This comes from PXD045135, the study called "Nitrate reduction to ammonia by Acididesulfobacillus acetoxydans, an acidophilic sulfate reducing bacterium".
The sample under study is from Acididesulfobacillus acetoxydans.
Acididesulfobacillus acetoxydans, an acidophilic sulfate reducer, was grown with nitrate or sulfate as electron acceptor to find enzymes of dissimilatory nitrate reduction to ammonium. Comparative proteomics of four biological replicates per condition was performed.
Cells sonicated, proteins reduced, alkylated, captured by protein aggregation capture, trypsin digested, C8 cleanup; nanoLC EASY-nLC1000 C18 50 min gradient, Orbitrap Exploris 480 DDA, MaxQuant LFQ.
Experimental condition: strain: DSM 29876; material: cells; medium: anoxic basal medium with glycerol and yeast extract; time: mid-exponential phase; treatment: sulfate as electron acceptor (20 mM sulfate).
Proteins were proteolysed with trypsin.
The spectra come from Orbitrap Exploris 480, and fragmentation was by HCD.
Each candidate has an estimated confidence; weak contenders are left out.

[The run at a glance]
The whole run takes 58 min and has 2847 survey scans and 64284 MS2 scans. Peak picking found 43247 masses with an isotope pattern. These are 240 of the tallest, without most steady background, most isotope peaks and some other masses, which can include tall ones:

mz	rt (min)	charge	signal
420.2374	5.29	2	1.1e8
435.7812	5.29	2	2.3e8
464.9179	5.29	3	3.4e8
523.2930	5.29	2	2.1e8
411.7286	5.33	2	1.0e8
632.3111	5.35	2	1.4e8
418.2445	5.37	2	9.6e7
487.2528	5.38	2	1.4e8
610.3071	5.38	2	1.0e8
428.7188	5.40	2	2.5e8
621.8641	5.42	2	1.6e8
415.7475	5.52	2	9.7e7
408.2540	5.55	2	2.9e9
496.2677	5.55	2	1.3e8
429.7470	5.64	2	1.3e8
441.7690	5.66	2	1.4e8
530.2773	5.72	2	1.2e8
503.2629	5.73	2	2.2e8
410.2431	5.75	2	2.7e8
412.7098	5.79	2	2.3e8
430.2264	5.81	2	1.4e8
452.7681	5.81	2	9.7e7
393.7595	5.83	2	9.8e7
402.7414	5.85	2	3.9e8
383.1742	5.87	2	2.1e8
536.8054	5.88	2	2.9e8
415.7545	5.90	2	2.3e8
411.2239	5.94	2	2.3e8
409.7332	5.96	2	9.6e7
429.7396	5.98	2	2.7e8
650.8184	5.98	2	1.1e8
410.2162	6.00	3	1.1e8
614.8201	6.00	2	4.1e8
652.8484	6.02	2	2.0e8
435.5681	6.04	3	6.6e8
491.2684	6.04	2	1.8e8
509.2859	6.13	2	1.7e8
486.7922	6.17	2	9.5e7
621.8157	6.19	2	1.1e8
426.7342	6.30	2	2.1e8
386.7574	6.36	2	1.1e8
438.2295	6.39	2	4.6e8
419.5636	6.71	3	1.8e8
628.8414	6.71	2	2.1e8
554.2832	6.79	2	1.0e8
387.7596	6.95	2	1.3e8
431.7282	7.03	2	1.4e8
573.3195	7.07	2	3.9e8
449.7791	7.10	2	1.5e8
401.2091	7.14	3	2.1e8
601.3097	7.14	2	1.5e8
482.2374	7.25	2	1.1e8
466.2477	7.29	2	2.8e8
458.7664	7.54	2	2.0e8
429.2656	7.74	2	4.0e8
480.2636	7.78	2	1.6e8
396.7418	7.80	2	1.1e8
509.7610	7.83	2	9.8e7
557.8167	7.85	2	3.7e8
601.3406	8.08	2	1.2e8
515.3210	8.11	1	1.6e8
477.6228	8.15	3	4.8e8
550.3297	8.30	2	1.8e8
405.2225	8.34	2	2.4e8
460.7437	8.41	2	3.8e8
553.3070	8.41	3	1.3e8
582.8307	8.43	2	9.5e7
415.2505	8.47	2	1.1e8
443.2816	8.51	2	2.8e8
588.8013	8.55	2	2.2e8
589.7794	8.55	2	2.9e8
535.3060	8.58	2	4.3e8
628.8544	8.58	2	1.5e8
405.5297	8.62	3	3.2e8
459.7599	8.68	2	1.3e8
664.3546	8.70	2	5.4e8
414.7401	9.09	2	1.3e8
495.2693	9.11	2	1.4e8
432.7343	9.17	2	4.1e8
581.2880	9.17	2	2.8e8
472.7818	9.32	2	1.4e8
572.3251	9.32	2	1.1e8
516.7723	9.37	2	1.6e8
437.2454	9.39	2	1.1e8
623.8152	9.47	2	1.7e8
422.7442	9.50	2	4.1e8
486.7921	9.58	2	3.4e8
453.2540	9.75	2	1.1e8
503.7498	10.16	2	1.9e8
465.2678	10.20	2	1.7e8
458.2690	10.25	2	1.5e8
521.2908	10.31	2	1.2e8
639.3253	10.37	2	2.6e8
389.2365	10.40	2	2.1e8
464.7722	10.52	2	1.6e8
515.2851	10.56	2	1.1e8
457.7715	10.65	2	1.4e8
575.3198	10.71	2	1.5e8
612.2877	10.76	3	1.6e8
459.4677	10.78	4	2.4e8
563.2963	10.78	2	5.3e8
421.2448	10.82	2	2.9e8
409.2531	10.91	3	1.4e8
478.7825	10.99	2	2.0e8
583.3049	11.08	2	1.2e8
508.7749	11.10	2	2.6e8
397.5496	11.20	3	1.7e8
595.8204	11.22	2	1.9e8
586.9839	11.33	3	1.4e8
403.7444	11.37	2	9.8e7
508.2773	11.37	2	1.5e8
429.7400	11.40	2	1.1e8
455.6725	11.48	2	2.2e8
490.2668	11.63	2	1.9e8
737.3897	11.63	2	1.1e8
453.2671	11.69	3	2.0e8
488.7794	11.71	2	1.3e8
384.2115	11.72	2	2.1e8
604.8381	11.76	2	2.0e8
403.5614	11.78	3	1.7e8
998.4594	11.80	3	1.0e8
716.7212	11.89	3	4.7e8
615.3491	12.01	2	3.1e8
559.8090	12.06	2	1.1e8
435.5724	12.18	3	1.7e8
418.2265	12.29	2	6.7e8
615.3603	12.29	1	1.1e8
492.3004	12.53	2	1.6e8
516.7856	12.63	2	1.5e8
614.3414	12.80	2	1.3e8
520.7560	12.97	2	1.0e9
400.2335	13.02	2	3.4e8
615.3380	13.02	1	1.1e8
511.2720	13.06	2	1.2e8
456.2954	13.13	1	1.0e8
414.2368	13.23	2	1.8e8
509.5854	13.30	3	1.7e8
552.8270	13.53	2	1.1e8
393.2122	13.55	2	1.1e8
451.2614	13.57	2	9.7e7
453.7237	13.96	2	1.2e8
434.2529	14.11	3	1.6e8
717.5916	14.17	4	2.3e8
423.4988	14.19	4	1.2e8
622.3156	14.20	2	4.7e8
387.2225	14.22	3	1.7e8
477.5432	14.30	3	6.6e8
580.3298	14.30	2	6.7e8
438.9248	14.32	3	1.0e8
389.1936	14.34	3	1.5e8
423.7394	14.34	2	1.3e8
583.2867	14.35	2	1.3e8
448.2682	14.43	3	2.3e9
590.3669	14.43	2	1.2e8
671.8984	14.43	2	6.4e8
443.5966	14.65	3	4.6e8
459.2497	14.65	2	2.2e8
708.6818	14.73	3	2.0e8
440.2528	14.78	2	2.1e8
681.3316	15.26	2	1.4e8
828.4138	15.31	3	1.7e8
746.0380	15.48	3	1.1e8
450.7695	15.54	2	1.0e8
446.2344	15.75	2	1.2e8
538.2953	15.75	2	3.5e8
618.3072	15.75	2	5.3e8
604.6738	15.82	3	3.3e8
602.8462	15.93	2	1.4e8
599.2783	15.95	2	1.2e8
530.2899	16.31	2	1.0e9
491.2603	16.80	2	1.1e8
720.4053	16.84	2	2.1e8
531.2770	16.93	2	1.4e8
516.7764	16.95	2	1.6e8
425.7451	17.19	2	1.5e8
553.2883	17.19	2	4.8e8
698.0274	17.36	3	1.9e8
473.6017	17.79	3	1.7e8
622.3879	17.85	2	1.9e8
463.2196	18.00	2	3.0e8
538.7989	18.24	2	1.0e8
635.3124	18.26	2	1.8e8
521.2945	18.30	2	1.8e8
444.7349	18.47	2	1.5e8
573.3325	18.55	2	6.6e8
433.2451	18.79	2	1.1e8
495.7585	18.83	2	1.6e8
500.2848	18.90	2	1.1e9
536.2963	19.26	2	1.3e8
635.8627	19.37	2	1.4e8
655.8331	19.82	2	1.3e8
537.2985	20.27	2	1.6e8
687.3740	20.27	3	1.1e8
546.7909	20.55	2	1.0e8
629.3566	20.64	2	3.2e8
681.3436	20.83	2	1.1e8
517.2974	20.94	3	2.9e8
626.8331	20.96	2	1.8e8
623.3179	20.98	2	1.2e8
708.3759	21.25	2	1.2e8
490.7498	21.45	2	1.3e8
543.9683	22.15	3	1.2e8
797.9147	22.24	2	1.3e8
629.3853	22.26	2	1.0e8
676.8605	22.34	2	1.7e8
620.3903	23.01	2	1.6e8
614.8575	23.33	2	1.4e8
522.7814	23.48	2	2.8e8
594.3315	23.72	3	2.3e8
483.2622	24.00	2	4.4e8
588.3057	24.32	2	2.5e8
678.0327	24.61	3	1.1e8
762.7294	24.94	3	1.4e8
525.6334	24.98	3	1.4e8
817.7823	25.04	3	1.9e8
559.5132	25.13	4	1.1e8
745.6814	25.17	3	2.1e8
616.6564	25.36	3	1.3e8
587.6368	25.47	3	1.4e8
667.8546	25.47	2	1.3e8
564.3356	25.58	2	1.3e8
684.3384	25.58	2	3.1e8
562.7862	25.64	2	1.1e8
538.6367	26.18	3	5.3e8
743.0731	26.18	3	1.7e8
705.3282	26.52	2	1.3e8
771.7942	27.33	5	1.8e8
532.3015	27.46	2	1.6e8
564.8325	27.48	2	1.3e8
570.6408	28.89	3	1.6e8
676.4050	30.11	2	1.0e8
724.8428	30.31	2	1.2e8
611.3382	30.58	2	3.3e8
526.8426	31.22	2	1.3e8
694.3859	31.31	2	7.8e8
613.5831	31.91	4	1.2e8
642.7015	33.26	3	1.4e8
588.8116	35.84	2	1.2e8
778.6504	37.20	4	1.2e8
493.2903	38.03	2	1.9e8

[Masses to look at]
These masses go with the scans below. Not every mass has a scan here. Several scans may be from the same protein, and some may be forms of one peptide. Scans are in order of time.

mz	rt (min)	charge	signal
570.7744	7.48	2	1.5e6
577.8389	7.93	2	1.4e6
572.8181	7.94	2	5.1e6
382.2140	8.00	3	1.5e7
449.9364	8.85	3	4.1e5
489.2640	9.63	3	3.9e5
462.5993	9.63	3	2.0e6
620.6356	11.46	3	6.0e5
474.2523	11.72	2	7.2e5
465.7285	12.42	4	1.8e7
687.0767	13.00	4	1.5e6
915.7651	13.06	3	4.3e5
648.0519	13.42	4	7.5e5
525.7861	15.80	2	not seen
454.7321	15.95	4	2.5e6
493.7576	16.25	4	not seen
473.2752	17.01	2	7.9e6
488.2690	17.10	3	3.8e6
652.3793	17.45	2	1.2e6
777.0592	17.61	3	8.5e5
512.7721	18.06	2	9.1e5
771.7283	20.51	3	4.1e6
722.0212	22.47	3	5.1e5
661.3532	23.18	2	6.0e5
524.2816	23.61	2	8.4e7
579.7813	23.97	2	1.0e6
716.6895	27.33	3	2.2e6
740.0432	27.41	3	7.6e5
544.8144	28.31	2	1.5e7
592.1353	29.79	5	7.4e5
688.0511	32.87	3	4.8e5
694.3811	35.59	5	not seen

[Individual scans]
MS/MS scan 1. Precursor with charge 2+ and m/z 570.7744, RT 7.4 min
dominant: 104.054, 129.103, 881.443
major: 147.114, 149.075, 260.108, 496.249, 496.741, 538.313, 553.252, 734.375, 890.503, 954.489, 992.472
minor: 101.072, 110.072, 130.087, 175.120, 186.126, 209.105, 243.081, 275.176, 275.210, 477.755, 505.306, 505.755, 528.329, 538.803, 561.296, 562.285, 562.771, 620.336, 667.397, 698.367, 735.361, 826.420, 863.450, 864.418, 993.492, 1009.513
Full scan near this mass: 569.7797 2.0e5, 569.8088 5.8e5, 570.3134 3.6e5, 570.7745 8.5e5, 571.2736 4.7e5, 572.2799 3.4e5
Fragment matches:
| m/z | ion |
|---|---|
| 147.11 | y1 +K |
| 275.21 | y2 +K |
| 505.31 | y4 +TE |
| 620.34 | y5 +D |
| 734.38 | y6 +N |
| 881.44 | y7 +F |
| 1009.51 | y8 +Q |
| 260.11 | b2 +MQ |
| 129.10 | y1-H2O |
| 130.09 | y1-NH3 |
| 863.45 | y7-H2O |
| 864.42 | y7-NH3 |
| 992.47 | y8-NH3 |
| 496.25 | y8-H2O^2+ |
| 496.74 | y8-NH3^2+ |
| 243.08 | b2-NH3 |
| 101.07 | Imm-Q |
| 104.05 | Imm-M |
Rank 1: MQFNDTEKK (0.99)
Protein: Uncharacterized protein (DEACI_2496, A0A8S0XXK7)

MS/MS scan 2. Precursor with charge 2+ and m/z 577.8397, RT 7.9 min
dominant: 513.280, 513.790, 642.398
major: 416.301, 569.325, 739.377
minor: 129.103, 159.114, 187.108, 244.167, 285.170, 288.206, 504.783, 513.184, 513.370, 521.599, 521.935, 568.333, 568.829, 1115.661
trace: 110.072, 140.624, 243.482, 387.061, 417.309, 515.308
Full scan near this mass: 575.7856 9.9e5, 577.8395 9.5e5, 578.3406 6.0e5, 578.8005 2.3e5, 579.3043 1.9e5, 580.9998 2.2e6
Fragment matches:
| m/z | ion |
|---|---|
| 416.30 | y3 +LRK |
| 642.40 | y5 +PE |
| 285.17 | b3 +AGR |
| 513.28 | b5 +LD |
| 739.38 | b7 +PE |
| 504.78 | b9^2+ +LR |
| 129.10 | y1-H2O |
| 568.83 | precursor-H2O^2+ |
| 569.33 | precursor-NH3^2+ |
Rank 1: AGRLDPELRK (0.90)
Protein: Transcriptional regulator (DEACI_2473, A0ABM9REX9)

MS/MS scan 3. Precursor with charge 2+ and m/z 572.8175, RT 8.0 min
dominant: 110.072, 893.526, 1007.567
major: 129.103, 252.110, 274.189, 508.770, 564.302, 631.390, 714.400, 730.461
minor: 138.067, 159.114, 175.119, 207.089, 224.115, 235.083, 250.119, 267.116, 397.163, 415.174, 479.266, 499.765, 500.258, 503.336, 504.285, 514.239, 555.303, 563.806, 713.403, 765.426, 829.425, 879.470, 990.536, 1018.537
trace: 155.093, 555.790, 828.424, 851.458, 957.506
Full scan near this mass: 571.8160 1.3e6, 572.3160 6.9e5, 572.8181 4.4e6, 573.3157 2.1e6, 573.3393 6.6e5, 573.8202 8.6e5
Fragment matches:
| m/z | ion |
|---|---|
| 503.34 | y4 |
| 631.39 | y5 +Q |
| 730.46 | y6 +V |
| 893.53 | y7 +Y |
| 1007.57 | y8 +N |
| 504.29 | y8^2+ |
| 252.11 | b2 +HN |
| 415.17 | b3 +Y |
| 514.24 | b4 +V |
| 499.77 | b8^2+ |
| 129.10 | y1-H2O |
| 990.54 | y8-NH3 |
| 235.08 | b2-NH3 |
| 397.16 | b3-H2O |
| 224.12 | a2 |
| 564.30 | precursor-NH3^2+ |
| 110.07 | Imm-H |
Rank 1: HNYVQSIRK (0.99)
Protein: Peptidase C26 (DEACI_1351, A0A8S0W2I0)

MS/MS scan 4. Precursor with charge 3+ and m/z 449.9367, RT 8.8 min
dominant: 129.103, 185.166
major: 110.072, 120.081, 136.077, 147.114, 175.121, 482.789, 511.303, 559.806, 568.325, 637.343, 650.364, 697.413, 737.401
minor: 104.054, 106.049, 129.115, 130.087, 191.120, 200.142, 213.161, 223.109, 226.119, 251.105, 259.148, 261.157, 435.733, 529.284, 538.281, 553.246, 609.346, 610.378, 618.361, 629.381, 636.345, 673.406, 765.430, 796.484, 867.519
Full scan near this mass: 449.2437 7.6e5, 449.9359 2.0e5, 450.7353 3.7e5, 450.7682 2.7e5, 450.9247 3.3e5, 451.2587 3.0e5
Fragment matches:
| m/z | ion |
|---|---|
| 175.12 | y1 +R |
| 610.38 | y5 |
| 697.41 | y6 +S |
| 796.48 | y7 +V |
| 867.52 | y8 +A |
| 482.79 | y9^2+ +P |
| 511.30 | y10^2+ +G |
| 568.33 | y11^2+ +N |
| 213.16 | b2 +LV |
| 559.81 | y11-NH3^2+ |
| 609.35 | y12-NH3^2+ |
| 185.17 | a2 |
| 226.12 | int GPA |
| 110.07 | Imm-H |
| 129.12 | Imm-R |
Rank 1: LVNGPAVSHKIGR (0.99)
Protein: NTF2-like domain protein (DEACI_1156, A0A8S0WF13)

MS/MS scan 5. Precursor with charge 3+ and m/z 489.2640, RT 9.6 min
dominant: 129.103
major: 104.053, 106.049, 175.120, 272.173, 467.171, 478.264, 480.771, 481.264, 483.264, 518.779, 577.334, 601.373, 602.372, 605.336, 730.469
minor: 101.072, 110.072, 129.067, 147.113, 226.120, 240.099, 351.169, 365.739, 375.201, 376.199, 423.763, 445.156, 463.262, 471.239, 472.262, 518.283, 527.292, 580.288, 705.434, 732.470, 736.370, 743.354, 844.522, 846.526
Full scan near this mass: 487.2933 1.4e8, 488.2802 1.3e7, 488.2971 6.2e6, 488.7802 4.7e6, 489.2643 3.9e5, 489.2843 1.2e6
Fragment matches:
| m/z | ion |
|---|---|
| 175.12 | y1 +R |
| 478.26 | y4 +TTT |
| 577.33 | y5 +V |
| 705.43 | y6 +K |
| 463.26 | y8^2+ +GY |
| 527.29 | y9^2+ +Q |
| 605.34 | y11^2+ +GV |
| 518.28 | y9-H2O^2+ |
| 518.78 | y9-NH3^2+ |
| 240.10 | b2-NH3 |
| 580.29 | b6-H2O |
| 743.35 | b7-H2O |
| 101.07 | a1 |
| 483.26 | precursor-H2O^3+ |
Rank 1: QQGVQGYKVTTTR (0.99)
Protein: G5 domain protein (DEACI_0788, A0A8S0VYA3)

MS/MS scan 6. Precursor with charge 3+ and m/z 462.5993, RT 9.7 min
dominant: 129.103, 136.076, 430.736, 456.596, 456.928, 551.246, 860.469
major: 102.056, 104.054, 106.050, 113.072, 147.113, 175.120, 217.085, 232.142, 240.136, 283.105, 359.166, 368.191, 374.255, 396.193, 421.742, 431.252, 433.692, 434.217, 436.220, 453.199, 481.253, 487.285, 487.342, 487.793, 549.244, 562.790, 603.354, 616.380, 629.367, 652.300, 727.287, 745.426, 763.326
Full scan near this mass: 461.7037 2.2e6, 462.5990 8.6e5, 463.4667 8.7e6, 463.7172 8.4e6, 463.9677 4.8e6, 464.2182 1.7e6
Fragment matches:
| m/z | ion |
|---|---|
| 147.11 | y1 +K |
| 603.35 | y5 |
| 860.47 | y7 +EK |
| 487.29 | y8^2+ +I |
| 629.37 | y11^2+ +GNL |
| 129.10 | y1-H2O |
| 421.74 | y7-H2O^2+ |
| 283.11 | b3-NH3 |
| 396.19 | b4-NH3 |
| 456.60 | precursor-H2O^3+ |
| 456.93 | precursor-NH3^3+ |
| 102.06 | Imm-E |
Rank 1: QGNLIEKAEQKK (0.90)
Protein: G5 domain protein (DEACI_0788, A0A8S0VYA3)

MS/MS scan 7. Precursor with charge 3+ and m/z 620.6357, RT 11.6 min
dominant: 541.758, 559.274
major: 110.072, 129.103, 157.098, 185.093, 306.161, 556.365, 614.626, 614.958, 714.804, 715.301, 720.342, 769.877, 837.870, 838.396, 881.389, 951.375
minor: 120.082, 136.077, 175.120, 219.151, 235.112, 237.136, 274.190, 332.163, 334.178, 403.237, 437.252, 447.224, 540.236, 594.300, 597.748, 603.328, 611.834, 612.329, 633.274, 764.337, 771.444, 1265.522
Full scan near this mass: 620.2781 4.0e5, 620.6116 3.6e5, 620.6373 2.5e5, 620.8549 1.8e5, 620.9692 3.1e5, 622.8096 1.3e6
Fragment matches:
| m/z | ion |
|---|---|
| 175.12 | y1 +R |
| 306.16 | y2 +M |
| 541.76 | y8^2+ |
| 720.34 | y11^2+ +NKD |
| 769.88 | y12^2+ +V |
| 559.27 | y13^3+ +H |
| 185.09 | b2 +SP |
| 157.10 | a2 |
| 614.63 | precursor-H2O^3+ |
| 614.96 | precursor-NH3^3+ |
| 237.14 | int HV |
| 110.07 | Imm-H |
| 120.08 | Imm-F |
Rank 1: SPHVNKDSREQFEMR (0.90)
Protein: Small ribosomal subunit protein uS10 (rpsJ, A0A8S0X3J1)

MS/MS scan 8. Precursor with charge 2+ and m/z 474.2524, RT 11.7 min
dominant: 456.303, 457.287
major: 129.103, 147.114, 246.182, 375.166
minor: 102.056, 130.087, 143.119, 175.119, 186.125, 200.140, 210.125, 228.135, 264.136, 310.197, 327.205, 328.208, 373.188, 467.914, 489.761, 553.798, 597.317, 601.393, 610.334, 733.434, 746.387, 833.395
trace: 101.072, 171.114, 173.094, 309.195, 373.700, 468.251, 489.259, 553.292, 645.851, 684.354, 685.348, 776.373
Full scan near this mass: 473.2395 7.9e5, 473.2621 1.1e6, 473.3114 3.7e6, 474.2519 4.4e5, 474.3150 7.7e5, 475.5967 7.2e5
Fragment matches: no assignments
Rank 1: none found

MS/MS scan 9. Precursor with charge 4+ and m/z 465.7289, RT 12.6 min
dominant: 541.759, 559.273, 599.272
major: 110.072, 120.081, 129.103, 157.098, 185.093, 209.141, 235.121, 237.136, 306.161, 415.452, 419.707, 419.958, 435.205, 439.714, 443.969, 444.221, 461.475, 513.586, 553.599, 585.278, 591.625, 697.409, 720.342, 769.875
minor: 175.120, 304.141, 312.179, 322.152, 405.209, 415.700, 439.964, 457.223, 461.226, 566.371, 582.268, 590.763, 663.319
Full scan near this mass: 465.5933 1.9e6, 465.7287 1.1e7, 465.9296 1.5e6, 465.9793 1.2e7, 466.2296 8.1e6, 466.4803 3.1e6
The same neutral mass as scan 7, in a different charge state. Shared peaks include that scan's b2, y1, y2, y8^2+, y11^2+, y12^2+ and y13^3+.
Fragment matches:
| m/z | ion |
|---|---|
| 175.12 | y1 +R |
| 306.16 | y2 +M |
| 435.21 | y3 +E |
| 582.27 | y4 +F |
| 541.76 | y8^2+ |
| 599.27 | y9^2+ +D |
| 663.32 | y10^2+ +K |
| 720.34 | y11^2+ +N |
| 769.88 | y12^2+ +V |
| 513.59 | y12^3+ |
| 559.27 | y13^3+ +H |
| 419.71 | y13^4+ |
| 591.63 | y14^3+ +P |
| 443.97 | y14^4+ |
| 185.09 | b2 +SP |
| 322.15 | b3 +H |
| 590.76 | y9-NH3^2+ |
| 304.14 | b3-H2O |
| 157.10 | a2 |
| 461.23 | precursor-H2O^4+ |
| 461.48 | precursor-NH3^4+ |
| 209.14 | int HV-CO |
| 235.12 | int PH |
| 237.14 | int HV |
| 110.07 | Imm-H |
| 120.08 | Imm-F |
| 419.96 | y13^4+ 13C |
| 444.22 | y14^4+ 13C |
Rank 1: SPHVNKDSREQFEMR (0.99)
Protein: Small ribosomal subunit protein uS10 (rpsJ, A0A8S0X3J1)

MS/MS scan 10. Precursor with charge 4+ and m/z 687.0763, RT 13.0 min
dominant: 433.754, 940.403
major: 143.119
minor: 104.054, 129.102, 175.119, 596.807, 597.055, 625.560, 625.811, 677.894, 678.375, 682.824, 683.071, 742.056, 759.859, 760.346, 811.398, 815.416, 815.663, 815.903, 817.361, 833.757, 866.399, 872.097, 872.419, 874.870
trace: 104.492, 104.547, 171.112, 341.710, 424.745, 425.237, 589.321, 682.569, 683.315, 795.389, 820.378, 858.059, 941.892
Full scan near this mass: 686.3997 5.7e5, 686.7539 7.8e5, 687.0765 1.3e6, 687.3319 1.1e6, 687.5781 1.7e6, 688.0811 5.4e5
Fragment matches:
| m/z | ion |
|---|---|
| 175.12 | y1 +R |
| 341.71 | y5^2+ |
| 433.75 | y7^2+ +PS |
| 589.32 | y10^2+ +PVD |
| 795.39 | y21^3+ |
| 596.81 | y21^4+ |
| 833.76 | y22^3+ +D |
| 625.56 | y22^4+ |
| 872.10 | y23^3+ +D |
| 940.40 | b17^2+ |
| 424.75 | y7-H2O^2+ |
| 425.24 | y7-NH3^2+ |
| 682.57 | precursor-H2O^4+ |
| 682.82 | precursor-NH3^4+ |
| 104.05 | Imm-M |
| 597.06 | y21^4+ 13C |
| 625.81 | y22^4+ 13C |
| 683.07 | precursor-NH3^4+ 13C |
Rank 1: MDDGSNYEGRGTERPVDPSHLTRR (0.90)
Protein: G5 domain protein (DEACI_0788, A0A8S0VYA3)

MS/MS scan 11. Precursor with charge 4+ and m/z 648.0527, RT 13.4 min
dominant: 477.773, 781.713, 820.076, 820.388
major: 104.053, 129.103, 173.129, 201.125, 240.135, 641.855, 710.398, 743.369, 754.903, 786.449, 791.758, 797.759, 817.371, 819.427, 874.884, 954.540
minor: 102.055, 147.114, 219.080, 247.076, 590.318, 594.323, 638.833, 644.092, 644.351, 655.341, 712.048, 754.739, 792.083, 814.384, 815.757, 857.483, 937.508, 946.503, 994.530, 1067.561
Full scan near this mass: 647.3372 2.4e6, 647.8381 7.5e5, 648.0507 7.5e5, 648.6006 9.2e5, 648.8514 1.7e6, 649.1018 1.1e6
Fragment matches:
| m/z | ion |
|---|---|
| 710.40 | y6 |
| 743.37 | y20^3+ |
| 781.71 | y21^3+ +D |
| 247.08 | b2 +MD |
| 219.08 | a2 |
| 102.06 | Imm-E |
| 104.05 | Imm-M |
Rank 1: MDDGSNYEGRGTERPVDPSHLTR (0.60)
Protein: G5 domain protein (DEACI_0788, A0A8S0VYA3), if the peptide is right

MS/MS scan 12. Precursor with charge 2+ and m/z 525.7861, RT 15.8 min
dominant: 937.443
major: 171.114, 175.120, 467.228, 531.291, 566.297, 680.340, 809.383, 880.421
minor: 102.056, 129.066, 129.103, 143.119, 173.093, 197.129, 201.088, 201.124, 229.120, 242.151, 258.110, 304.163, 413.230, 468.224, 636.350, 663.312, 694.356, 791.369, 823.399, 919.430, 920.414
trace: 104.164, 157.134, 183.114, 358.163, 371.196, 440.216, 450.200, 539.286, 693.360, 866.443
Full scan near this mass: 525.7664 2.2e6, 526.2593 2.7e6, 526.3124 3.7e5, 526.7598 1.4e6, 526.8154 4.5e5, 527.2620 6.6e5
Fragment matches:
| m/z | ion |
|---|---|
| 175.12 | y1 +R |
| 636.35 | y6 |
| 866.44 | y8 +TE |
| 157.13 | a2 |
| 102.06 | Imm-E |
Rank 1: ALTEAYAVGR (0.90)
Protein: G5 domain protein (DEACI_0788, A0A8S0VYA3)

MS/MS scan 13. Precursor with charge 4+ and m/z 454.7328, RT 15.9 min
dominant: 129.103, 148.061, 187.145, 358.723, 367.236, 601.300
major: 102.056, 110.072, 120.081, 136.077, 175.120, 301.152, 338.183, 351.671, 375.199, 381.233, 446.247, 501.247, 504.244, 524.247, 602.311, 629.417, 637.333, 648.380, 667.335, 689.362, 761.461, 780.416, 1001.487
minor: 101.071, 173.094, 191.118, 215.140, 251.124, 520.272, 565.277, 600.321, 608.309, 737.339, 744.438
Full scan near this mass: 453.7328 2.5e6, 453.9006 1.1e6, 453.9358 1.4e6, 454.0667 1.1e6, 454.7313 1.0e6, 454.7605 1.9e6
Fragment matches:
| m/z | ion |
|---|---|
| 175.12 | y1 +R |
| 375.20 | y3 +AE |
| 504.24 | y4 +E |
| 601.30 | y5 +P |
| 301.15 | y5^2+ |
| 215.14 | b2 +TI |
| 608.31 | b11^2+ |
| 187.15 | a2 |
| 102.06 | Imm-E |
| 110.07 | Imm-H |
Rank 1: TIAENHLHALDPEAER (0.90)
Protein: Transcriptional regulator (DEACI_2473, A0ABM9REX9)

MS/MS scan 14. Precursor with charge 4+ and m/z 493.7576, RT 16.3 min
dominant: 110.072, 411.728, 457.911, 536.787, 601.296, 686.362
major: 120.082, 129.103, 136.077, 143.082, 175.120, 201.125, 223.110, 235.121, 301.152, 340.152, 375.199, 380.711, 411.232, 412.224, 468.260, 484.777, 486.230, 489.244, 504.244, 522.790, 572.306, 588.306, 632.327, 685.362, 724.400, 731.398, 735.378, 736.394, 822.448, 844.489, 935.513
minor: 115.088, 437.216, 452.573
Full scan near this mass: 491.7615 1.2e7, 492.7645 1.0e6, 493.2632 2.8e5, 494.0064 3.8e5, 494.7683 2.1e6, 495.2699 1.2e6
Relative to scan 13, the neutral mass is about 156.10 Da heavier. Shared peaks include scan 13's y1, y3, y4, y5 and y5^2+. Shifted by that mass, divided by the ion's charge: that scan's b11^2+ to 686.36 (b12^2+ here).
Fragment matches:
| m/z | ion |
|---|---|
| 175.12 | y1 +R |
| 375.20 | y3 +AE |
| 504.24 | y4 +E |
| 601.30 | y5 +P |
| 301.15 | y5^2+ |
| 685.36 | b6 |
| 935.51 | b8 +HL |
| 468.26 | b8^2+ |
| 536.79 | b9^2+ +H |
| 572.31 | b10^2+ +A |
| 686.36 | b12^2+ +LD |
| 457.91 | b12^3+ |
| 486.23 | y4-H2O |
| 437.22 | int HALD |
| 110.07 | Imm-H |
Rank 1: RTIAENHLHALDPEAER (0.99)
Protein: Transcriptional regulator (DEACI_2473, A0ABM9REX9)

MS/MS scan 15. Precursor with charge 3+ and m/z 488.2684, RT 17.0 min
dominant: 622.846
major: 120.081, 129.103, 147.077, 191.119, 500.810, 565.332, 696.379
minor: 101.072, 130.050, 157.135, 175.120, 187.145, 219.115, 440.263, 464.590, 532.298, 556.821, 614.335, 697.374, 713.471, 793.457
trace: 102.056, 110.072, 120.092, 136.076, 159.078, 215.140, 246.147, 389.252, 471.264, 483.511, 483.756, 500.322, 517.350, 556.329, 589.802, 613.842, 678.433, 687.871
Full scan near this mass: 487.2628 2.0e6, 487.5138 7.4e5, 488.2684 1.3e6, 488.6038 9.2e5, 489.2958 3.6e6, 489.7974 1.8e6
Fragment matches:
| m/z | ion |
|---|---|
| 175.12 | y1 +R |
| 389.25 | y3 +IT |
| 517.35 | y4 +K |
| 713.47 | y6 +PV |
| 500.81 | y8^2+ +MR |
| 565.33 | y9^2+ +E |
| 622.85 | y10^2+ +D |
| 696.38 | y11^2+ +F |
| 464.59 | y11^3+ |
| 219.12 | b2 +AF |
| 500.32 | y4-NH3 |
| 556.33 | y9-H2O^2+ |
| 556.82 | y9-NH3^2+ |
| 613.84 | y10-H2O^2+ |
| 614.34 | y10-NH3^2+ |
| 687.87 | y11-NH3^2+ |
| 191.12 | a2 |
| 187.15 | int IT-CO |
| 215.14 | int IT |
| 102.06 | Imm-E |
| 120.08 | Imm-F |
Rank 1: AFDEMRPVKITR (0.99)
Protein: Ribonuclease PH (rph, A0A8S0W1L2)

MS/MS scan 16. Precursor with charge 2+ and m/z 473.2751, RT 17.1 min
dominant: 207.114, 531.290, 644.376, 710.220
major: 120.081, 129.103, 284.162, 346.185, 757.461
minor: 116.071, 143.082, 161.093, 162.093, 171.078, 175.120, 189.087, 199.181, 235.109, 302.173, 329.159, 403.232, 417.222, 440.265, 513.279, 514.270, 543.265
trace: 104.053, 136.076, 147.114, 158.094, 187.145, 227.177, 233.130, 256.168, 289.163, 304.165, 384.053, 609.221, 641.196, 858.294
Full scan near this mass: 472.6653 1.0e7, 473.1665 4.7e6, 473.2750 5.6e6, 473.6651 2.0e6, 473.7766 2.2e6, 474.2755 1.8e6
Fragment matches:
| m/z | ion |
|---|---|
| 175.12 | y1 +R |
| 304.17 | y2 +E |
| 403.23 | y3 +V |
| 531.29 | y4 +Q |
| 644.38 | y5 +L |
| 757.46 | y6 +L |
| 189.09 | b2 +ST |
| 302.17 | b3 +L |
| 158.09 | y1-NH3 |
| 513.28 | y4-H2O |
| 514.27 | y4-NH3 |
| 171.08 | b2-H2O |
| 284.16 | b3-H2O |
| 161.09 | a2 |
| 199.18 | int LL-CO |
| 227.18 | int LL |
Rank 1: STLLQVER (0.99)
Protein: Glutamate dehydrogenase (DEACI_1470, A0A8S0W862)

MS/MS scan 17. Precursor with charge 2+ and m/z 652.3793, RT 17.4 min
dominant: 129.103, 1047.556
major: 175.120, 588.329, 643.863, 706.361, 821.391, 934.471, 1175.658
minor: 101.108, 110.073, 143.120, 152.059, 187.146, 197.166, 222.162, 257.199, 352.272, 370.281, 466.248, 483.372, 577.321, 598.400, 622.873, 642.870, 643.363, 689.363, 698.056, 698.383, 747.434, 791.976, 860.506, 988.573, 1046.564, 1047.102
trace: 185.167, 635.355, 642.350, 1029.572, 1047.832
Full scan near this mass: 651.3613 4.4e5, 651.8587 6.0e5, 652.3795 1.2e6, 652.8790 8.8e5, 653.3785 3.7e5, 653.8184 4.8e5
Fragment matches:
| m/z | ion |
|---|---|
| 175.12 | y1 +R |
| 577.32 | y5 |
| 706.36 | y6 +E |
| 821.39 | y7 +D |
| 934.47 | y8 +L |
| 1047.56 | y9 +L |
| 1175.66 | y10 +K |
| 588.33 | y10^2+ |
| 257.20 | b2 +KK |
| 370.28 | b3 +L |
| 483.37 | b4 +L |
| 598.40 | b5 +D |
| 352.27 | b3-H2O |
| 101.11 | a1 |
| 643.36 | precursor-H2O^2+ |
| 643.86 | precursor-NH3^2+ |
Rank 1: KKLLDEGMLTR (0.99)
Protein: Uncharacterized protein (DEACI_2496, A0A8S0XXK7)

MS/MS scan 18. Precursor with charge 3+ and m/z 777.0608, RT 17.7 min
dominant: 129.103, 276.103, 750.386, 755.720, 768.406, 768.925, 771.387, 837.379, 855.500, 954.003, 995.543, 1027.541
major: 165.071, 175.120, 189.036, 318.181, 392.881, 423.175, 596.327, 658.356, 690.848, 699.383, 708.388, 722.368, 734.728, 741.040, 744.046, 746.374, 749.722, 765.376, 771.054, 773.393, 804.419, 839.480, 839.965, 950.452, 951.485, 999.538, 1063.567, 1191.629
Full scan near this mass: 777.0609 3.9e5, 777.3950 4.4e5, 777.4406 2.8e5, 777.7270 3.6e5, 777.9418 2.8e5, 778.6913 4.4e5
Fragment matches:
| m/z | ion |
|---|---|
| 175.12 | y1 +R |
| 722.37 | y6 |
| 837.38 | y7 +D |
| 950.45 | y8 +L |
| 1063.57 | y9 +L |
| 1191.63 | y10 +K |
| 596.33 | y10^2+ |
| 839.48 | y14^2+ |
| 954.00 | y16^2+ +ND |
| 1027.54 | y17^2+ +F |
| 276.10 | b2 +M[+15.9949]Q |
| 423.18 | b3 +F |
| 804.42 | b13^2+ |
| 658.36 | y6-CH4SO |
| 995.54 | y17-CH4SO^2+ |
| 771.05 | precursor-H2O^3+ |
| 771.39 | precursor-NH3^3+ |
Rank 1: M[+15.9949]QFNDTEKKKLLDEGM[+15.9949]LTR (0.90)
Protein: Uncharacterized protein (DEACI_2496, A0A8S0XXK7)

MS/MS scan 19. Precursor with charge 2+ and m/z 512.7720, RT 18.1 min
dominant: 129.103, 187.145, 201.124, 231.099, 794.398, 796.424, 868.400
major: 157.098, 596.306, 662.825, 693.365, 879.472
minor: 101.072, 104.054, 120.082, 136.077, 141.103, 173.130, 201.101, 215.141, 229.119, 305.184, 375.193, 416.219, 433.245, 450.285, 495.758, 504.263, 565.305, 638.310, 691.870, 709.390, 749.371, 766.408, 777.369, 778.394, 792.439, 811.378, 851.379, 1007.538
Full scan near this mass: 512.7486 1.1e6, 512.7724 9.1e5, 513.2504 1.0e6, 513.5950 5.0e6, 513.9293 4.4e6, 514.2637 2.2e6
Fragment matches:
| m/z | ion |
|---|---|
| 305.18 | y3 +GTK |
| 433.25 | y4 +Q |
| 596.31 | y5 +Y |
| 709.39 | y6 +L |
| 796.42 | y7 +S |
| 229.12 | b2 +DI |
| 129.10 | y1-H2O |
| 416.22 | y4-NH3 |
| 201.12 | a2 |
| 504.26 | precursor-NH3^2+ |
| 101.07 | Imm-Q |
| 136.08 | Imm-Y |
Rank 1: DISLYQGTK (0.99)
Protein: Transcriptional regulator (DEACI_2473, A0ABM9REX9)

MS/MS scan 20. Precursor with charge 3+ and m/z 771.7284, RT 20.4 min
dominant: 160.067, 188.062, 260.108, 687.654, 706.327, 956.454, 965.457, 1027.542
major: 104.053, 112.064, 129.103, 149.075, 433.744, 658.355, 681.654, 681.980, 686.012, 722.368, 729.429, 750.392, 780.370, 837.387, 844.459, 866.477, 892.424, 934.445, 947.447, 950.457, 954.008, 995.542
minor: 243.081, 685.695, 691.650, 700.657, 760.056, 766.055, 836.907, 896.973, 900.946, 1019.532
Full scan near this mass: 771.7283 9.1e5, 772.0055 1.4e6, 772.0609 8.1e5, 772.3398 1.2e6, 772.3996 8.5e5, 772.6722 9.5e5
Relative to scan 18, the neutral mass is about 16.00 Da lighter. Shared peaks include scan 18's y6, y7, y8, y16^2+ and y17^2+. Moved by the same mass: scan 18's b2 to 260.11.
Fragment matches:
| m/z | ion |
|---|---|
| 722.37 | y6 |
| 837.39 | y7 +D |
| 950.46 | y8 +L |
| 896.97 | y15^2+ |
| 954.01 | y16^2+ +N |
| 1027.54 | y17^2+ +F |
| 260.11 | b2 +MQ |
| 658.36 | y6-CH4SO |
| 995.54 | y17-CH4SO^2+ |
| 243.08 | b2-NH3 |
| 750.39 | precursor-CH4SO^3+ |
| 766.06 | precursor-NH3^3+ |
| 104.05 | Imm-M |
Rank 1: MQFNDTEKKKLLDEGM[+15.9949]LTR (0.90)
Protein: Uncharacterized protein (DEACI_2496, A0A8S0XXK7)

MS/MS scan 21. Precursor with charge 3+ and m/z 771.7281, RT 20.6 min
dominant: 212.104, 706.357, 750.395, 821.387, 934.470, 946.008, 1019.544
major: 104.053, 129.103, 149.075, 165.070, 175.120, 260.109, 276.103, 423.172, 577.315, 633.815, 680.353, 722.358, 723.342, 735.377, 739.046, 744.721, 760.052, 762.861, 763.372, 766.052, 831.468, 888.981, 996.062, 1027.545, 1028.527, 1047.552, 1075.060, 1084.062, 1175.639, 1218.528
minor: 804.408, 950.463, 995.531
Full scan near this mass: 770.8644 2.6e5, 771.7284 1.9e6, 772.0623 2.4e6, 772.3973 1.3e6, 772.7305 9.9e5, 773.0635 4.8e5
Compared with scan 18, this peptide measures about 16.00 Da lighter. The peaks in common include scan 18's b2, b3, b13^2+ and y1. Shifted by that mass: that scan's y6 to 706.36, y7 to 821.39, y8 to 934.47, y9 to 1047.55, y10 to 1175.64.
Fragment matches:
| m/z | ion |
|---|---|
| 175.12 | y1 +R |
| 577.32 | y5 |
| 706.36 | y6 +E |
| 821.39 | y7 +D |
| 934.47 | y8 +L |
| 1047.55 | y9 +L |
| 1175.64 | y10 +K |
| 831.47 | y14^2+ |
| 888.98 | y15^2+ +D |
| 946.01 | y16^2+ +N |
| 1019.54 | y17^2+ +F |
| 276.10 | b2 +M[+15.9949]Q |
| 423.17 | b3 +F |
| 633.82 | b10^2+ |
| 804.41 | b13^2+ +LLD |
| 1075.06 | y18-NH3^2+ |
| 212.10 | b2-CH4SO |
| 750.40 | precursor-CH4SO^3+ |
| 766.05 | precursor-NH3^3+ |
| 104.05 | Imm-M |
Rank 1: M[+15.9949]QFNDTEKKKLLDEGMLTR (0.99)
Protein: Uncharacterized protein (DEACI_2496, A0A8S0XXK7)

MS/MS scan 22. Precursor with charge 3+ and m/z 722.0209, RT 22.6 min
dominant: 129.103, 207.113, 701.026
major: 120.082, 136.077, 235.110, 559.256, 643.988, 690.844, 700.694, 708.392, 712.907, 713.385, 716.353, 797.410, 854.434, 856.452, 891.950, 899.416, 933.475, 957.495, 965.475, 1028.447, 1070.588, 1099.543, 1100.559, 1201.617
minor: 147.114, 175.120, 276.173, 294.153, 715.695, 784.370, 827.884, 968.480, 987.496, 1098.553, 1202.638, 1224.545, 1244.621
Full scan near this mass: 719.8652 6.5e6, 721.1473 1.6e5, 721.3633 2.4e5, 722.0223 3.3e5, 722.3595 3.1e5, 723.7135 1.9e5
Fragment matches:
| m/z | ion |
|---|---|
| 147.11 | y1 +K |
| 294.15 | y2 +M[+15.9949] |
| 784.37 | y6 |
| 899.42 | y7 +D |
| 1028.45 | y8 +E |
| 827.88 | y14^2+ |
| 891.95 | y15^2+ +K |
| 965.48 | y16^2+ +F |
| 643.99 | y16^3+ |
| 235.11 | b2 +SF |
| 690.84 | b12^2+ |
| 797.41 | b14^2+ +VN |
| 854.43 | b15^2+ +N |
| 129.10 | y1-H2O |
| 207.11 | a2 |
| 700.69 | precursor-CH4SO^3+ |
| 716.35 | precursor-NH3^3+ |
| 120.08 | Imm-F |
| 136.08 | Imm-Y |
| 701.03 | precursor-CH4SO^3+ 13C |
Rank 1: SFFKEQAKGLEDVNNYM[+15.9949]K (0.99)
Protein: Uncharacterized protein (DEACI_2496, A0A8S0XXK7)

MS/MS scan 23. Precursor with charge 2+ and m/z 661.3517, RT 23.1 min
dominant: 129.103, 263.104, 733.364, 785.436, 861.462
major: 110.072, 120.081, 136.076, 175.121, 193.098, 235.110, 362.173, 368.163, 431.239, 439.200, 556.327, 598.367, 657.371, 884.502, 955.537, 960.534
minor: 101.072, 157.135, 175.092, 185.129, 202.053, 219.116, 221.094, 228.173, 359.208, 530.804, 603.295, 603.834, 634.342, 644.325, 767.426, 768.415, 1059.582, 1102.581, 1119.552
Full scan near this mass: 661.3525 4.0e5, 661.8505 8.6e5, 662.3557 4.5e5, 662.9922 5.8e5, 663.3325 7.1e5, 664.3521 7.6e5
Fragment matches:
| m/z | ion |
|---|---|
| 175.12 | y1 +R |
| 733.36 | y6 |
| 861.46 | y7 +K |
| 431.24 | y7^2+ |
| 960.53 | y8 +V |
| 1059.58 | y9 +V |
| 603.83 | y10^2+ +F |
| 263.10 | b2 +DF |
| 362.17 | b3 +V |
| 235.11 | a2 |
| 101.07 | Imm-Q |
| 120.08 | Imm-F |
Rank 1: DFVVKPFQADR (0.99)
Protein: Stage 0 sporulation protein A homolog (DEACI_0261, A0A8S0W9X6)

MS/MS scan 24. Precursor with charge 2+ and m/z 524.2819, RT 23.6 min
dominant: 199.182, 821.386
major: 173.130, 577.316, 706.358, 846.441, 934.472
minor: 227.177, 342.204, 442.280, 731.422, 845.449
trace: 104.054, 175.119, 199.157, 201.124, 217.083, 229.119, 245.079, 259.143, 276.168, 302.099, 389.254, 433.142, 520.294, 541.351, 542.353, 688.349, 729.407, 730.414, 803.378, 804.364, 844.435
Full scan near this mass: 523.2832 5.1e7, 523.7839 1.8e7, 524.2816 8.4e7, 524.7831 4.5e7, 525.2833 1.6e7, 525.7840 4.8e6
Relative to scan 17, this peptide measures about 256.19 Da lighter. Shared peaks include scan 17's y1, y5, y6, y7 and y8. Moved by the same mass: that scan's b4 to 227.18 (b2 here), b5 to 342.20 (b3 here).
Fragment matches:
| m/z | ion |
|---|---|
| 175.12 | y1 +R |
| 276.17 | y2 +T |
| 389.25 | y3 +L |
| 520.29 | y4 +M |
| 577.32 | y5 +G |
| 706.36 | y6 +E |
| 821.39 | y7 +D |
| 934.47 | y8 +L |
| 227.18 | b2 +LL |
| 342.20 | b3 +D |
| 259.14 | y2-NH3 |
| 688.35 | y6-H2O |
| 803.38 | y7-H2O |
| 804.36 | y7-NH3 |
| 199.18 | a2 |
| 217.08 | int DE-CO |
| 229.12 | int LD |
| 245.08 | int DE |
| 302.10 | int DEG |
| 433.14 | int DEGM |
| 104.05 | Imm-M |
Rank 1: LLDEGMLTR (0.99)
Protein: Uncharacterized protein (DEACI_2496, A0A8S0XXK7)
Further peaks fit a co-eluting peptide: SIDGMVPIGR (2+, m/z 522.78): b2 201.12, y4 442.28, y5 541.35, y7 729.41, y8 844.44

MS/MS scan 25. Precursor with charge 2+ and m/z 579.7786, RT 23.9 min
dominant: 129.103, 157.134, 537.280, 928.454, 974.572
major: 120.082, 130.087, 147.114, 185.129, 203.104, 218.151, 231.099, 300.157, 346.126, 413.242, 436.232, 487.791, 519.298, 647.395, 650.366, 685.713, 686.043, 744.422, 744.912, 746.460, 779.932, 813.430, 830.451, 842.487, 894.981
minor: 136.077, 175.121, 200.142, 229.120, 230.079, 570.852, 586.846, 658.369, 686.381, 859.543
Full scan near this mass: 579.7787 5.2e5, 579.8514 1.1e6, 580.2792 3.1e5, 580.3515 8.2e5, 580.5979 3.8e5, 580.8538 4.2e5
Fragment matches:
| m/z | ion |
|---|---|
| 436.23 | y4 |
| 537.28 | y5 +T |
| 650.37 | y6 +I |
| 813.43 | y7 +Y |
| 928.45 | y8 +D |
| 231.10 | b2 +TE |
| 346.13 | b3 +D |
| 203.10 | a2 |
| 120.08 | Imm-F |
| 136.08 | Imm-Y |
Rank 1: TEDYITGRFG (0.99)
Protein: Phosphate import ATP-binding protein PstB 2 (DEACI_0985, A0A8S0VW42)
Further peaks fit a co-eluting peptide: AIDLVKMAVAK (2+, m/z 579.85): y1 147.11, b2 185.13, y2 218.15, b3 300.16, b4 413.24, y5 519.30, y6 647.40, y7 746.46, b8 842.49, y8 859.54, y9 974.57

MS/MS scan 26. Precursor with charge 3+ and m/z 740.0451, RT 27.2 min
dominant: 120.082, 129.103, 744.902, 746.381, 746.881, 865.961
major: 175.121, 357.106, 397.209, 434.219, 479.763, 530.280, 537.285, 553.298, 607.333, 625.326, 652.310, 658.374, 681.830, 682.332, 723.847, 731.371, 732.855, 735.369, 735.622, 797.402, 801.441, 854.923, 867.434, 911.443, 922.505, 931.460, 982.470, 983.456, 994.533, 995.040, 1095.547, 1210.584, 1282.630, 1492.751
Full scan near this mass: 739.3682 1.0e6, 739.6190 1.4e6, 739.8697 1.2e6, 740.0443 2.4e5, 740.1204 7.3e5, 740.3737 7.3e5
Fragment matches:
| m/z | ion |
|---|---|
| 175.12 | y1 +R |
| 607.33 | y10^2+ |
| 744.90 | y12^2+ +FQ |
| 801.44 | y13^2+ +I |
| 865.96 | y14^2+ +E |
| 922.51 | y15^2+ +L |
| 994.53 | y17^2+ +GS |
| 357.11 | b4-H2O |
| 120.08 | Imm-F |
| 995.04 | y17^2+ 13C |
Rank 1: DDGSLEIFQGYRVQHNLAR (0.90)
Protein: Glutamate dehydrogenase (DEACI_1470, A0A8S0W862)
Further peaks fit a co-eluting peptide: MRELKEAGAFNDTPLADLDSKDYAQR (4+, m/z 739.36): b4 530.28, y4 537.29, y5 652.31, b5 658.37, y7 867.43, y8 982.47, y9 1095.55, y10 1210.58

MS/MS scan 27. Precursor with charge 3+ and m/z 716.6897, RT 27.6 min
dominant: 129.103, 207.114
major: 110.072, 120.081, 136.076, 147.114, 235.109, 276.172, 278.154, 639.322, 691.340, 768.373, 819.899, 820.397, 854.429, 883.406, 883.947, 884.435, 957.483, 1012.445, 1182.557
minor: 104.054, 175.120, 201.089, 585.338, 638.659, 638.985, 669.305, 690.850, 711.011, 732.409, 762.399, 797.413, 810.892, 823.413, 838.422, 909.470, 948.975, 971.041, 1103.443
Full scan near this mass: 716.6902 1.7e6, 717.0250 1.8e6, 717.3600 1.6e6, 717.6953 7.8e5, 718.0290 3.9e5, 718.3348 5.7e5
Relative to scan 22, the neutral mass is about 15.99 Da lighter. Recurring here: that scan's b2, b12^2+, b14^2+, b15^2+ and y1. Moved by the same mass, divided by the ion's charge: that scan's y2 to 278.15, y6 to 768.37, y7 to 883.41, y8 to 1012.45, y14^2+ to 819.90.
Fragment matches:
| m/z | ion |
|---|---|
| 147.11 | y1 +K |
| 278.15 | y2 +M |
| 669.31 | y5 +NNY |
| 768.37 | y6 +V |
| 883.41 | y7 +D |
| 1012.45 | y8 +E |
| 1182.56 | y10 +GL |
| 691.34 | y12^2+ +AK |
| 819.90 | y14^2+ +EQ |
| 883.95 | y15^2+ +K |
| 957.48 | y16^2+ +F |
| 638.66 | y16^3+ |
| 235.11 | b2 +SF |
| 639.32 | b5 +FKE |
| 838.42 | b7 +QA |
| 690.85 | b12^2+ |
| 797.41 | b14^2+ +VN |
| 854.43 | b15^2+ +N |
| 129.10 | y1-H2O |
| 810.89 | y14-H2O^2+ |
| 948.98 | y16-NH3^2+ |
| 820.40 | b7-H2O |
| 207.11 | a2 |
| 711.01 | precursor-NH3^3+ |
| 276.17 | int FK |
| 104.05 | Imm-M |
| 120.08 | Imm-F |
| 136.08 | Imm-Y |
Rank 1: SFFKEQAKGLEDVNNYMK (0.99)
Protein: Uncharacterized protein (DEACI_2496, A0A8S0XXK7)

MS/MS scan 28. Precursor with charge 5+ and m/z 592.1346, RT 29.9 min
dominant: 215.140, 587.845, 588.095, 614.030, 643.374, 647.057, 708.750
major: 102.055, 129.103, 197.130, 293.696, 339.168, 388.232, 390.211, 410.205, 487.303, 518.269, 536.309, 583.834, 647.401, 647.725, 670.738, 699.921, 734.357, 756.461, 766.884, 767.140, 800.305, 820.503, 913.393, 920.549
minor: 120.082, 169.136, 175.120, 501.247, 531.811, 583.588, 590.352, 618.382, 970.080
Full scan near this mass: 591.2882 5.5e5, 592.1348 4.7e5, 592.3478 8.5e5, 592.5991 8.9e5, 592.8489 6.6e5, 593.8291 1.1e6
Fragment matches: no assignments
Rank 1: unknown

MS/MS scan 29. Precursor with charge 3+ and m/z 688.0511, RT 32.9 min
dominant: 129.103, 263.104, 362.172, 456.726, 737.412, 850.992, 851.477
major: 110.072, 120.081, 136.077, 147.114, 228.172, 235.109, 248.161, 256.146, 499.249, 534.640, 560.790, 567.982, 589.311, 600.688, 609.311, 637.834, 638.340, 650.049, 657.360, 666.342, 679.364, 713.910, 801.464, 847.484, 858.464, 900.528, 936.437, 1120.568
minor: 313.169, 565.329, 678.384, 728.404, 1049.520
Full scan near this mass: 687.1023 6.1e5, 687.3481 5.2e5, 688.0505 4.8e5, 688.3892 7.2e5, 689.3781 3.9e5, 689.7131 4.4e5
Compared with scan 23, the neutral mass is about 740.44 Da heavier. Recurring here: scan 23's b2 and b3. Moved by the same mass, divided by the ion's charge: scan 23's y7^2+ to 801.46 (y14^2+ here).
Fragment matches:
| m/z | ion |
|---|---|
| 147.11 | y1 +K |
| 248.16 | y2 +T |
| 737.41 | y13^2+ |
| 801.46 | y14^2+ +K |
| 850.99 | y15^2+ +V |
| 900.53 | y16^2+ +V |
| 600.69 | y16^3+ |
| 263.10 | b2 +DF |
| 362.17 | b3 +V |
| 858.46 | b15^2+ |
| 129.10 | y1-H2O |
| 728.40 | y13-H2O^2+ |
| 235.11 | a2 |
| 120.08 | Imm-F |
Rank 1: DFVVKPFQADRVIEAVTK (0.90)
Protein: Stage 0 sporulation protein A homolog (DEACI_0261, A0A8S0W9X6)

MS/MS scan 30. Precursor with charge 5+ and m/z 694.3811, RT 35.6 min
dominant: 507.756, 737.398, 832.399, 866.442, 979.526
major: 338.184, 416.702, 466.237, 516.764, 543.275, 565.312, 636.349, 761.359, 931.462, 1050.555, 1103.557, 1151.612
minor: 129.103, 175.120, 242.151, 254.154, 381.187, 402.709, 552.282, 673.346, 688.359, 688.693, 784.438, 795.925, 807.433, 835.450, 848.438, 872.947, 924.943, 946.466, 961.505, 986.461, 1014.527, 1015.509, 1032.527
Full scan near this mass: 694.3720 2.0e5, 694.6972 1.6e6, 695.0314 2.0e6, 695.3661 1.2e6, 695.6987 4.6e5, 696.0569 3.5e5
Relative to scan 12, the neutral mass is about 2417.31 Da heavier. Recurring here: that scan's y1, y6 and y8.
Fragment matches:
| m/z | ion |
|---|---|
| 175.12 | y1 +R |
| 565.31 | y5 |
| 636.35 | y6 +A |
| 866.44 | y8 +TE |
| 979.53 | y9 +L |
| 1050.56 | y10 +A |
| 848.44 | y8-H2O |
Rank 1: FEVEGKTLKSTLGDLGLTLTADKALTEAYAVGR (0.60)
Protein: G5 domain protein (DEACI_0788, A0A8S0VYA3), if the peptide is right
Further peaks fit a co-eluting peptide: AGNKGFDAAVTAIETANLYR (3+, m/z 694.70): y2 338.18, y6 737.40, b8 761.36, b9 832.40, b10 931.46, b12 1103.56, y10 1151.61

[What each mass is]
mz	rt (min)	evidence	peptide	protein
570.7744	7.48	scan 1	MQFNDTEKK	Uncharacterized protein (A0A8S0XXK7)
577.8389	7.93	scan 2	AGRLDPELRK	Transcriptional regulator (A0ABM9REX9)
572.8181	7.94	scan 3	HNYVQSIRK	Peptidase C26 (A0A8S0W2I0)
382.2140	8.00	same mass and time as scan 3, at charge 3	HNYVQSIRK	Peptidase C26 (A0A8S0W2I0)
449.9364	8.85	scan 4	LVNGPAVSHKIGR	NTF2-like domain protein (A0A8S0WF13)
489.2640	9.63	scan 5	QQGVQGYKVTTTR	G5 domain protein (A0A8S0VYA3)
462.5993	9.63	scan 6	QGNLIEKAEQKK	G5 domain protein (A0A8S0VYA3)
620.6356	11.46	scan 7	SPHVNKDSREQFEMR	rpsJ
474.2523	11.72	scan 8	unassigned	-
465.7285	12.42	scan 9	SPHVNKDSREQFEMR	rpsJ
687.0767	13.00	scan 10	MDDGSNYEGRGTERPVDPSHLTRR	G5 domain protein (A0A8S0VYA3)
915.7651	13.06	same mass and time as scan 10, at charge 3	MDDGSNYEGRGTERPVDPSHLTRR	G5 domain protein (A0A8S0VYA3)
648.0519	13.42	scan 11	MDDGSNYEGRGTERPVDPSHLTR (uncertain)	G5 domain protein (A0A8S0VYA3), if the peptide is right
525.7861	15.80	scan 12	ALTEAYAVGR	G5 domain protein (A0A8S0VYA3)
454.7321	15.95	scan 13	TIAENHLHALDPEAER	Transcriptional regulator (A0ABM9REX9)
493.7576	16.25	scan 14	RTIAENHLHALDPEAER	Transcriptional regulator (A0ABM9REX9)
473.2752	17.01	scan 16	STLLQVER	Glutamate dehydrogenase (A0A8S0W862)
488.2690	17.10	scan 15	AFDEMRPVKITR	rph
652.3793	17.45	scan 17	KKLLDEGMLTR	Uncharacterized protein (A0A8S0XXK7)
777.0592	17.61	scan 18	M[+15.9949]QFNDTEKKKLLDEGM[+15.9949]LTR	Uncharacterized protein (A0A8S0XXK7)
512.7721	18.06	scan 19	DISLYQGTK	Transcriptional regulator (A0ABM9REX9)
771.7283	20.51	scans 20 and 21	M[+15.9949]QFNDTEKKKLLDEGMLTR	Uncharacterized protein (A0A8S0XXK7)
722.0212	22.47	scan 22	SFFKEQAKGLEDVNNYM[+15.9949]K	Uncharacterized protein (A0A8S0XXK7)
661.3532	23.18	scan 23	DFVVKPFQADR	Stage 0 sporulation protein A homolog (A0A8S0W9X6)
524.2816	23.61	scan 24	LLDEGMLTR	Uncharacterized protein (A0A8S0XXK7)
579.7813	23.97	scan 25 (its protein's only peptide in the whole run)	TEDYITGRFG	Phosphate import ATP-binding protein PstB 2 (A0A8S0VW42) (rests on one peptide)
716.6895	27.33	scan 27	SFFKEQAKGLEDVNNYMK	Uncharacterized protein (A0A8S0XXK7)
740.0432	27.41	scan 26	DDGSLEIFQGYRVQHNLAR	Glutamate dehydrogenase (A0A8S0W862)
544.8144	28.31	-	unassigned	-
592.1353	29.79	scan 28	unassigned	-
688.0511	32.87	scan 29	DFVVKPFQADRVIEAVTK	Stage 0 sporulation protein A homolog (A0A8S0W9X6)
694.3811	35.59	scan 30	FEVEGKTLKSTLGDLGLTLTADKALTEAYAVGR (uncertain)	G5 domain protein (A0A8S0VYA3), if the peptide is right

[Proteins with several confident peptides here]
- Scans 1, 17, 18, 20, 21, 22, 24 and 27: 5 peptides of Uncharacterized protein (DEACI_2496, A0A8S0XXK7). These scans cover residues 1-19 and 45-62 of its 69 residues.
- Scans 2, 13, 14 and 19: 4 peptides of Transcriptional regulator (DEACI_2473, A0ABM9REX9). These scans cover residues 205-221, 307-315 and 354-363 of its 455 residues.
- Scans 5, 6, 10 and 12: 4 peptides of G5 domain protein (DEACI_0788, A0A8S0VYA3). These scans cover residues 1-24, 149-170 and 455-467 of its 502 residues. Scans 11 and 30 may belong here too.
- Scans 16 and 26: 2 peptides of Glutamate dehydrogenase (DEACI_1470, A0A8S0W862). These scans cover residues 16-23 and 54-72 of its 422 residues.
- Scans 23 and 29: 2 peptides of Stage 0 sporulation protein A homolog (DEACI_0261, A0A8S0W9X6). These scans cover residues 100-117 of its 120 residues.